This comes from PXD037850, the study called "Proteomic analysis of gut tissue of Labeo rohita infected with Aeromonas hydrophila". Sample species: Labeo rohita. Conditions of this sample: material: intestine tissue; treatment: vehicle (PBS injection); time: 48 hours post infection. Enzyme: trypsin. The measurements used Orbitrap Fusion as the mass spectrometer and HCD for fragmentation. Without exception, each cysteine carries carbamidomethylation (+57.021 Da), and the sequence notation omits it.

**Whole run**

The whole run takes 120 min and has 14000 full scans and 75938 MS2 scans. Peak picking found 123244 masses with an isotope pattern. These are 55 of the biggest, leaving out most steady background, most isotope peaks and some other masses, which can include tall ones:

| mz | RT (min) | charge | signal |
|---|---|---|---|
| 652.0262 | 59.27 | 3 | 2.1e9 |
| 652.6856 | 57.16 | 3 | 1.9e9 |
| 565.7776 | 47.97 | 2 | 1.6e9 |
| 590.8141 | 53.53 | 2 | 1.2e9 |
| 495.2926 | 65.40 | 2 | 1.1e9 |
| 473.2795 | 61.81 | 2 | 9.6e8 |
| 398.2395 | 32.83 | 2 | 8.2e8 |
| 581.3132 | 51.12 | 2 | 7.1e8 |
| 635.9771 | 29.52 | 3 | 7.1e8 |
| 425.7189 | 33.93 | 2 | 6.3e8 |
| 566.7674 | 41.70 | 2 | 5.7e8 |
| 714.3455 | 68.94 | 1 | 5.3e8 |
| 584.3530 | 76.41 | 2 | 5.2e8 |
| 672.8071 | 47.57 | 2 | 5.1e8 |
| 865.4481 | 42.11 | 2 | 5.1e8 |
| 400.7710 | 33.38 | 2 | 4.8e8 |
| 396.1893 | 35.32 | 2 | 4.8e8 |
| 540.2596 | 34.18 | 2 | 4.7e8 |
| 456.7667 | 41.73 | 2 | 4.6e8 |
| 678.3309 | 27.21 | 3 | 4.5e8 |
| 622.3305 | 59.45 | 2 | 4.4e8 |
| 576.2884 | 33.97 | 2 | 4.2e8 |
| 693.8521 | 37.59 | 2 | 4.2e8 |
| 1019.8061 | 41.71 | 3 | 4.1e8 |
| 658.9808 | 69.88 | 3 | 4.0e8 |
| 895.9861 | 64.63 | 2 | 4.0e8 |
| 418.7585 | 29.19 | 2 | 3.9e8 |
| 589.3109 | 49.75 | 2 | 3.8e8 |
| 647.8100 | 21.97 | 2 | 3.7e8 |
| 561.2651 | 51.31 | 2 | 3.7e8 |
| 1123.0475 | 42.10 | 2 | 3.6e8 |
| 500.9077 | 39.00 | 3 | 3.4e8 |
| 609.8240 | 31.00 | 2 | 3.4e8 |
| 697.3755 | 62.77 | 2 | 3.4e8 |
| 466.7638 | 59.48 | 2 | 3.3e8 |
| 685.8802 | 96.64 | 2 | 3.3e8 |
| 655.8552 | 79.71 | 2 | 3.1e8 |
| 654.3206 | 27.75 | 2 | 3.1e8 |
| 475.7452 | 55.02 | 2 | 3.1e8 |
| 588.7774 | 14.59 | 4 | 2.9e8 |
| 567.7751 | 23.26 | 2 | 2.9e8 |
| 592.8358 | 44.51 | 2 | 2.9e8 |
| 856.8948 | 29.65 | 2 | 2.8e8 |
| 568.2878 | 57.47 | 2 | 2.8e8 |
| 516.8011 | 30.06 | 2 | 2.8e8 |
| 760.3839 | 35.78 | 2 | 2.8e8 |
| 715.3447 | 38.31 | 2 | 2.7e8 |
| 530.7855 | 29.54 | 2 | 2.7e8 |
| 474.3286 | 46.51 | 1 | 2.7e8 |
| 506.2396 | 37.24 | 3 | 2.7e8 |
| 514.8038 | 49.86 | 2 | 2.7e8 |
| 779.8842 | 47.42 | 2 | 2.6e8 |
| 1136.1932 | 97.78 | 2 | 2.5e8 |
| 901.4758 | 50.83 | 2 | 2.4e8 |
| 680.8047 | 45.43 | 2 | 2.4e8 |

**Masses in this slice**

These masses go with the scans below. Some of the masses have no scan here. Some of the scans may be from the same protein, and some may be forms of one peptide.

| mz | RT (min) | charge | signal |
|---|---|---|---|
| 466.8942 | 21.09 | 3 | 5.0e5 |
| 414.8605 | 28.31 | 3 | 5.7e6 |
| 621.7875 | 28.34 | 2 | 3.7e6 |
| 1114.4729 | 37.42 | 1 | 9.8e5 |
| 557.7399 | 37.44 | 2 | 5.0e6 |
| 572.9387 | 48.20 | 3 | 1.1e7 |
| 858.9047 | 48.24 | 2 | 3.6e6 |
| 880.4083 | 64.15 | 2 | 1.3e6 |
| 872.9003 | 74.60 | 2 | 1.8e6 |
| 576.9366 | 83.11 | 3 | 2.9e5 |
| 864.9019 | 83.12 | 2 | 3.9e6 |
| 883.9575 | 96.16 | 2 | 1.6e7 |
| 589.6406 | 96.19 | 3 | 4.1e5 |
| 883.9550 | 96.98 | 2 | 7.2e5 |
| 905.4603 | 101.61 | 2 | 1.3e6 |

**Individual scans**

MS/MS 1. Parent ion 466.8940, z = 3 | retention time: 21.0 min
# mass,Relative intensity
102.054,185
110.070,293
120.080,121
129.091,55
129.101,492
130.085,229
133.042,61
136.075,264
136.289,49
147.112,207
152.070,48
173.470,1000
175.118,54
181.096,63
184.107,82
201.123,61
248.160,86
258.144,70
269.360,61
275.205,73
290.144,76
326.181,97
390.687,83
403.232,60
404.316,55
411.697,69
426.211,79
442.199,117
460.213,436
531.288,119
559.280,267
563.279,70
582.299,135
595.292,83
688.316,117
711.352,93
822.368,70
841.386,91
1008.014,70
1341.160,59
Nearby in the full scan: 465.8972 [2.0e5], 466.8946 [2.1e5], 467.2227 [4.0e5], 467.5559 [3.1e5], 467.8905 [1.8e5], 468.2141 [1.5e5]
Shortlist:
  RESSVEECFKK	high
Source protein: Serotransferrin (H4Q32_003929, A0ABQ8MX81)
Ions assigned: imm E at 102.054 | imm F at 120.080 | y1-H2O at 129.101 | y1-NH3 at 130.085 | imm C(cam) at 133.042 | y1 at 147.112 | y2 at 275.205 | y6-H2O(2+) at 411.697 | b4-H2O at 442.199 | b4 at 460.213 | a5 at 531.288 | b5 at 559.280 | y4 at 582.299 | b6 at 688.316 | y5 at 711.352 | y6-H2O at 822.368

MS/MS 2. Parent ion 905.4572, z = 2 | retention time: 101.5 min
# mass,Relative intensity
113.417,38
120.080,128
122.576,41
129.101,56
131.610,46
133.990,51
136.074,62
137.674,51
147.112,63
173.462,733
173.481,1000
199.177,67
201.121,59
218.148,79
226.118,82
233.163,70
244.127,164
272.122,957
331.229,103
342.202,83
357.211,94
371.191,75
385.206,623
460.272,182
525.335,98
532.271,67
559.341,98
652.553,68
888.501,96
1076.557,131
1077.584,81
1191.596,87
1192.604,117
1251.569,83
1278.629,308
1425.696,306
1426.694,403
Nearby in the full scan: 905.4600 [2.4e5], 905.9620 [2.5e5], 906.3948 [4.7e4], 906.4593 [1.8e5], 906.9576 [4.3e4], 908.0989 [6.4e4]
Shortlist:
  [Carbamyl]-DLIFSDSTSELVELAK	fairly high
Source protein: Serotransferrin (H4Q32_003929, A0ABQ8MX81)
Ions assigned: imm F at 120.080 | y1-H2O at 129.101 | y1 at 147.112 | y2-NH3 at 201.121 | y2 at 218.148 | a2 at 244.127 | b2 at 272.122 | y3 at 331.229 | int ELV at 342.202 | a3 at 357.211 | b3 at 385.206 | y4 at 460.272 | b4 at 532.271 | y5 at 559.341 | y8 at 888.501 | y10 at 1076.557 | y11 at 1191.596 | y11+i at 1192.604 | b11 at 1251.569 | y12 at 1278.629 | y13 at 1425.696 | y13+i at 1426.694

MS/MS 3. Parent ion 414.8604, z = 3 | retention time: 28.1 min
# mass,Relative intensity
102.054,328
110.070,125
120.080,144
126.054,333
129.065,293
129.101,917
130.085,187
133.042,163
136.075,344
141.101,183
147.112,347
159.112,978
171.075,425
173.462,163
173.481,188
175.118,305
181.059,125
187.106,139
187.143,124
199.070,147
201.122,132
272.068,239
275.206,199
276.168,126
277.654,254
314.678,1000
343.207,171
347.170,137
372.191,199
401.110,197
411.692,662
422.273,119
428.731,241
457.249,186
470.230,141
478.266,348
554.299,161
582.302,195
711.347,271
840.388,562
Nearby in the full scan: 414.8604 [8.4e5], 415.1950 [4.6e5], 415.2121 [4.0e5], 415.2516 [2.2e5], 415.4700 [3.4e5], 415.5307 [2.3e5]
Relative to scan 1, this peptide measures about 156.10 Da lighter. The peaks in common include that scan's y1, y2, y4 and y5.
Shortlist:
  ESSVEECFKK	high
Source protein: Serotransferrin (H4Q32_003929, A0ABQ8MX81)
Ions assigned: a1 at 102.054 | imm F at 120.080 | y1-H2O at 129.101 | y1-NH3 at 130.085 | imm C(cam) at 133.042 | y1 at 147.112 | b2-H2O at 199.070 | y2 at 275.206 | y5-H2O(2+) at 347.170 | y6-H2O(2+) at 411.692 | y3 at 422.273 | y7(2+) at 470.230 | y4 at 582.302 | y5 at 711.347 | y6 at 840.388

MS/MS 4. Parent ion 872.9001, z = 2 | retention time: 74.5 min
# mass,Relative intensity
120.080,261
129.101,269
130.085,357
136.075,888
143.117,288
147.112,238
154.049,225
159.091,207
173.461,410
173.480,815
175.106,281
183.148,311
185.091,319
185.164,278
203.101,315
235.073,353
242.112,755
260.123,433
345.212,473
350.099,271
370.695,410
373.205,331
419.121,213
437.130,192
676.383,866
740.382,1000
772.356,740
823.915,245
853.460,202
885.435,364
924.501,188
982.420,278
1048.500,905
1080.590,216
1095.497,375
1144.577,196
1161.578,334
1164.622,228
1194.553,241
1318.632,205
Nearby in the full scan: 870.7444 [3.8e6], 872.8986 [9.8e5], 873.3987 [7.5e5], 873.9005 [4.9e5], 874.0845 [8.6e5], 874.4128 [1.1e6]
Shortlist:
  SM[Oxidation]DSFIYLGQNYYK	high
Source protein: Serotransferrin (H4Q32_003929, A0ABQ8MX81)
Ions assigned: imm F at 120.080 | y1-H2O at 129.101 | y1-NH3 at 130.085 | imm Y at 136.075 | y1 at 147.112 | b2 at 235.073 | b3 at 350.099 | b4-H2O at 419.121 | b4 at 437.130 | y6 at 772.356 | y7 at 885.435 | y8 at 1048.500 | y9 at 1161.578

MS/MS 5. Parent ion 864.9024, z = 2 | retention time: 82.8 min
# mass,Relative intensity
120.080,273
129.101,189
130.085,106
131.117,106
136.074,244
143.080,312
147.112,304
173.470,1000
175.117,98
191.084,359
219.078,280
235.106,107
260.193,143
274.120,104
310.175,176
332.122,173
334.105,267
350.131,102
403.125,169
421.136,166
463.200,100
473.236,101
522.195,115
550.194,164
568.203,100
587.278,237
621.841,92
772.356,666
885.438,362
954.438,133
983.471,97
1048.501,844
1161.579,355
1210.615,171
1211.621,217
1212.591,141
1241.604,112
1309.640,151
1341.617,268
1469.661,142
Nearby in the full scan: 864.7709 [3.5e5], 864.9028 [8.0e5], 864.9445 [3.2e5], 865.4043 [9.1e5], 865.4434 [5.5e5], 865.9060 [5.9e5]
Relative to scan 4, this peptide measures about 16.00 Da lighter. The peaks in common include scan 4's y1, y6, y7, y8 and y9. Shifted by that mass: scan 4's b2 to 219.078, b3 to 334.105, b4 to 421.136.
Shortlist:
  SMDSFIYLGQNYYK	high
Source protein: Serotransferrin (H4Q32_003929, A0ABQ8MX81)
Ions assigned: imm F at 120.080 | y1-H2O at 129.101 | y1-NH3 at 130.085 | imm Y at 136.074 | y1 at 147.112 | a2 at 191.084 | b2 at 219.078 | int SF at 235.106 | y2 at 310.175 | int DSF-H2O at 332.122 | b3 at 334.105 | int DSF at 350.131 | b4-H2O at 403.125 | b4 at 421.136 | y3 at 473.236 | b5-H2O at 550.194 | b5 at 568.203 | y4 at 587.278 | y6 at 772.356 | y7 at 885.438 | y8 at 1048.501 | y9 at 1161.579

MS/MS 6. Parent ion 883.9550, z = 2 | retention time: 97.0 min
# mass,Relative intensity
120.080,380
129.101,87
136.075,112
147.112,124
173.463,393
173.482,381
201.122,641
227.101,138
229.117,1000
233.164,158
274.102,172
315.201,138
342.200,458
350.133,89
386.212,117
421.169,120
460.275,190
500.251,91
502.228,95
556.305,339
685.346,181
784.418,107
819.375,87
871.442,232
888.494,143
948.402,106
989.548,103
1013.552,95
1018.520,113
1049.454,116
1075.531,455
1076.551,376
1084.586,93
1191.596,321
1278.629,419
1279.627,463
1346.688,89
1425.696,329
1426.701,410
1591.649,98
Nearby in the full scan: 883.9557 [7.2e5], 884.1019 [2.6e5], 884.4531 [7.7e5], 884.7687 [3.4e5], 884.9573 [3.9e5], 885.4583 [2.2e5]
Against scan 2, the neutral mass is about 43.00 Da lighter. Shared peaks include that scan's y1, y4, y8, y11, y12 and y13. Moved by the same mass: that scan's b2 to 229.117, b3 to 342.200.
Shortlist:
  DLIFSDSTSELVELAK	high
Source protein: Serotransferrin (H4Q32_003929, A0ABQ8MX81)
Ions assigned: imm F at 120.080 | y1-H2O at 129.101 | y1 at 147.112 | a2 at 201.122 | b2 at 229.117 | b3 at 342.200 | int FSD at 350.133 | y4 at 460.275 | y8 at 888.494 | y9 at 989.548 | y11 at 1191.596 | y12 at 1278.629 | y12+i at 1279.627 | y13 at 1425.696 | y13+i at 1426.701
Probably mixed in: SADFVVEAVGDDVGTLGFSVEGPSPAK, 3+, precursor 884.10. Ions: b3 at 274.102 | y3 at 315.201 | b4 at 421.169 | y6 at 556.305 | y7 at 685.346 | y8 at 784.418 | y9 at 871.442 | y10 at 1018.520 | y11 at 1075.531 | y14 at 1346.688

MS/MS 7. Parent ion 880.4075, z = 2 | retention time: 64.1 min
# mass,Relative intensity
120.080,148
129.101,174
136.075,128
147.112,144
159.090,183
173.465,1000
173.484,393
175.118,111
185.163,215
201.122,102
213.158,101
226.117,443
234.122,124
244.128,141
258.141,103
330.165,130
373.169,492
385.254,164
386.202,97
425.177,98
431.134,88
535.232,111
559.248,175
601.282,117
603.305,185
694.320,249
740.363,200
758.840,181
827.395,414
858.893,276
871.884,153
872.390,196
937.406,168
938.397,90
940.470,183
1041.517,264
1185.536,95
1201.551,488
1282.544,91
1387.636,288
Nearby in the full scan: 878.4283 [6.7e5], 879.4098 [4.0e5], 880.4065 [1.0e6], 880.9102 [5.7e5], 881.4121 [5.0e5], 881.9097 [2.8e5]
Shortlist:
  [Carbamyl]-SIEWCTISHAEQQK	fairly high
Source protein: Serotransferrin (H4Q32_003929, A0ABQ8MX81)
Ions assigned: y1-H2O at 129.101 | y1 at 147.112 | imm W at 159.090 | int IS at 201.122 | b2-H2O at 226.117 | b2 at 244.128 | y2-NH3 at 258.141 | b3 at 373.169 | y3-NH3 at 386.202 | int SHAE at 425.177 | b4 at 559.248 | y10(2+) at 601.282 | y5 at 603.305 | y11(2+) at 694.320 | y6 at 740.363 | y12(2+) at 758.840 | y7 at 827.395 | prec-NH3(2+) at 871.884 | prec-NH3(2+)+i at 872.390 | y8 at 940.470 | y9 at 1041.517 | y10 at 1201.551 | y11 at 1387.636

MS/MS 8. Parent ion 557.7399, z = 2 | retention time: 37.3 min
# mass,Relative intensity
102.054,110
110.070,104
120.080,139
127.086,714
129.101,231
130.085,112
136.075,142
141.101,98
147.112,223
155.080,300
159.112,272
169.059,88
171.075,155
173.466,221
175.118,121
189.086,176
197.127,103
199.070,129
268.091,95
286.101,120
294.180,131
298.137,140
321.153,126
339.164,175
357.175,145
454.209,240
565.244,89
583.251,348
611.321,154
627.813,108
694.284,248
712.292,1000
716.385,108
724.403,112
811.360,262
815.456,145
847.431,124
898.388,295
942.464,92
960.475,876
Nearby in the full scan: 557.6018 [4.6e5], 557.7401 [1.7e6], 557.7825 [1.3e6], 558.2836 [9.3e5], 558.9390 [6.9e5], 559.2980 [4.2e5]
Against scan 3, the neutral mass is about 128.09 Da lighter. Recurring here: that scan's y1. Shifted by that mass: scan 3's y3 to 294.180 (y2 here), y4 to 454.209 (y3 here), y5 to 583.251 (y4 here), y6 to 712.292 (y5 here).
Shortlist:
  ESSVEECFK	high
Source protein: Serotransferrin (H4Q32_003929, A0ABQ8MX81)
Ions assigned: a1 at 102.054 | imm F at 120.080 | y1-H2O at 129.101 | y1-NH3 at 130.085 | y1 at 147.112 | a2 at 189.086 | b2-H2O at 199.070 | b3-H2O at 286.101 | y2 at 294.180 | y3 at 454.209 | y4-H2O at 565.244 | y4 at 583.251 | y5-H2O at 694.284 | y5 at 712.292 | y6 at 811.360 | y7 at 898.388

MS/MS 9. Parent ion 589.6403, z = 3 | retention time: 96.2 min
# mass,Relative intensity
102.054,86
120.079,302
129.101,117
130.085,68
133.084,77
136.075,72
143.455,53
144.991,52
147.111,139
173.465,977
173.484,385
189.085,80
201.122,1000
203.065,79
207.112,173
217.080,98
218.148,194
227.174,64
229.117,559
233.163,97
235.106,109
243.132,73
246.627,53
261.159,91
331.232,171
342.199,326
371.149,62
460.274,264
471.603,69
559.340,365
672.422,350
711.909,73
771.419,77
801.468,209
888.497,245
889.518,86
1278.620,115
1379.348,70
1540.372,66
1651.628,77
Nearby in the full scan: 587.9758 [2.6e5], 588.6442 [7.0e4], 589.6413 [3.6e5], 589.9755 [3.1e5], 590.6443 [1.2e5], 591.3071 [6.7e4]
The same neutral mass as scan 6, in a different charge state. Recurring here: that scan's b2, b3, y1, y4, y8 and y12.
Shortlist:
  DLIFSDSTSELVELAK	high
Source protein: Serotransferrin (H4Q32_003929, A0ABQ8MX81)
Ions assigned: imm E at 102.054 | imm F at 120.079 | y1-H2O at 129.101 | y1-NH3 at 130.085 | y1 at 147.111 | int ST at 189.085 | a2 at 201.122 | int SD at 203.065 | int FS-CO at 207.112 | int SE at 217.080 | y2 at 218.148 | int LI at 227.174 | b2 at 229.117 | int IF-CO at 233.163 | int FS at 235.106 | int EL at 243.132 | int IF at 261.159 | y3 at 331.232 | b3 at 342.199 | y4 at 460.274 | y5 at 559.340 | y6 at 672.422 | y7 at 801.468 | y8 at 888.497 | y12 at 1278.620

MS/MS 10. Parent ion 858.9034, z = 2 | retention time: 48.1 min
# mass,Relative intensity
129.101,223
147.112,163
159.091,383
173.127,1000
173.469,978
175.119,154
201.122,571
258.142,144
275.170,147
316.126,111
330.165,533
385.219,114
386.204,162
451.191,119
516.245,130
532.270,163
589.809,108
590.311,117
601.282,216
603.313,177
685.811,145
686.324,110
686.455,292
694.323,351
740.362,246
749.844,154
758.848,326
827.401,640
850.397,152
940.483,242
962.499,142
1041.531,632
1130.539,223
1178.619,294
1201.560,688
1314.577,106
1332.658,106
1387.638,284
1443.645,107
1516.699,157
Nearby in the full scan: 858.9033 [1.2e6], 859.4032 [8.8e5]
Relative to scan 7, the neutral mass is about 43.01 Da lighter. Shared peaks include that scan's y7, y8, y9, y10, y10(2+), y11, y11(2+) and y12(2+). Shifted by that mass: that scan's b2 to 201.122, b3 to 330.165, b4 to 516.245.
Shortlist:
  SIEWCTISHAEQQK	high
Source protein: Serotransferrin (H4Q32_003929, A0ABQ8MX81)
Ions assigned: y1-H2O at 129.101 | y1 at 147.112 | imm W at 159.091 | a2 at 173.127 | b2 at 201.122 | y2-NH3 at 258.142 | y2 at 275.170 | int EW at 316.126 | b3 at 330.165 | y3-H2O at 385.219 | y3-NH3 at 386.204 | b4 at 516.245 | y4 at 532.270 | y10(2+) at 601.282 | y5 at 603.313 | y11-NH3(2+) at 685.811 | y11(2+) at 694.323 | y6 at 740.362 | y12-H2O(2+) at 749.844 | y12(2+) at 758.848 | y7 at 827.401 | prec-NH3(2+) at 850.397 | y8 at 940.483 | y9 at 1041.531 | y10 at 1201.560 | b11 at 1314.577 | y11 at 1387.638 | y12 at 1516.699

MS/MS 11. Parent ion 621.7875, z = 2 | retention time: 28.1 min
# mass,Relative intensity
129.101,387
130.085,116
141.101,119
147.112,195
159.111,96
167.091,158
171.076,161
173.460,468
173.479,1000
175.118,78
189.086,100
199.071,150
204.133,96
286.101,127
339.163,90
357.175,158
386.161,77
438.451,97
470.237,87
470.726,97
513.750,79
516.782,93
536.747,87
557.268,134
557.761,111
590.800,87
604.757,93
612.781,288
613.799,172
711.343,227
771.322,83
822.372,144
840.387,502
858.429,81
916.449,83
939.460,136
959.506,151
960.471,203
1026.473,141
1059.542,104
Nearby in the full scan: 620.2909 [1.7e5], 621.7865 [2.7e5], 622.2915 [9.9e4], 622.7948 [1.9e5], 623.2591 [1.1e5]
The same neutral mass as scan 3, in a different charge state and at about the same time. Shared peaks include that scan's y1, y5, y6 and y7(2+).
Shortlist:
  ESSVEECFKK	high
Source protein: Serotransferrin (H4Q32_003929, A0ABQ8MX81)
Ions assigned: y1-H2O at 129.101 | y1-NH3 at 130.085 | y1 at 147.112 | a2 at 189.086 | b2-H2O at 199.071 | b3-H2O at 286.101 | y7(2+) at 470.237 | y8(2+) at 513.750 | y9(2+) at 557.268 | prec-H2O(2+) at 612.781 | y5 at 711.343 | y6-H2O at 822.372 | y6 at 840.387 | y7 at 939.460 | y8 at 1026.473

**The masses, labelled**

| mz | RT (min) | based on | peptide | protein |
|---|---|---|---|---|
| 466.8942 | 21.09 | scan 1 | RESSVEECFKK | Serotransferrin (A0ABQ8MX81) |
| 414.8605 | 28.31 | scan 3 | ESSVEECFKK | Serotransferrin (A0ABQ8MX81) |
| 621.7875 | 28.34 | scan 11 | ESSVEECFKK | Serotransferrin (A0ABQ8MX81) |
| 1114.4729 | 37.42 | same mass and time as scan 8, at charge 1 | ESSVEECFK | Serotransferrin (A0ABQ8MX81) |
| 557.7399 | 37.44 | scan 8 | ESSVEECFK | Serotransferrin (A0ABQ8MX81) |
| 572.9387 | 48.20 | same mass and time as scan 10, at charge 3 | SIEWCTISHAEQQK | Serotransferrin (A0ABQ8MX81) |
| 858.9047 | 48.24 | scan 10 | SIEWCTISHAEQQK | Serotransferrin (A0ABQ8MX81) |
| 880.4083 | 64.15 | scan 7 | [Carbamyl]-SIEWCTISHAEQQK | Serotransferrin (A0ABQ8MX81) |
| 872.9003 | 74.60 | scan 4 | SM[Oxidation]DSFIYLGQNYYK | Serotransferrin (A0ABQ8MX81) |
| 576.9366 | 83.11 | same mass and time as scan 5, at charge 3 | SMDSFIYLGQNYYK | Serotransferrin (A0ABQ8MX81) |
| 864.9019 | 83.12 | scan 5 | SMDSFIYLGQNYYK | Serotransferrin (A0ABQ8MX81) |
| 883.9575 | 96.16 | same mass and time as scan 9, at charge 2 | DLIFSDSTSELVELAK | Serotransferrin (A0ABQ8MX81) |
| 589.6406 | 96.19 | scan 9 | DLIFSDSTSELVELAK | Serotransferrin (A0ABQ8MX81) |
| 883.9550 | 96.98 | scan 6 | DLIFSDSTSELVELAK | Serotransferrin (A0ABQ8MX81) |
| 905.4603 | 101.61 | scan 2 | [Carbamyl]-DLIFSDSTSELVELAK | Serotransferrin (A0ABQ8MX81) |

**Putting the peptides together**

- Scans 1, 2, 3, 4, 5, 6, 7, 8, 9, 10 and 11: 6 peptides of Serotransferrin (H4Q32_003929, A0ABQ8MX81). These scans cover residues 229-258, 267-280 and 295-305 of its 616 residues.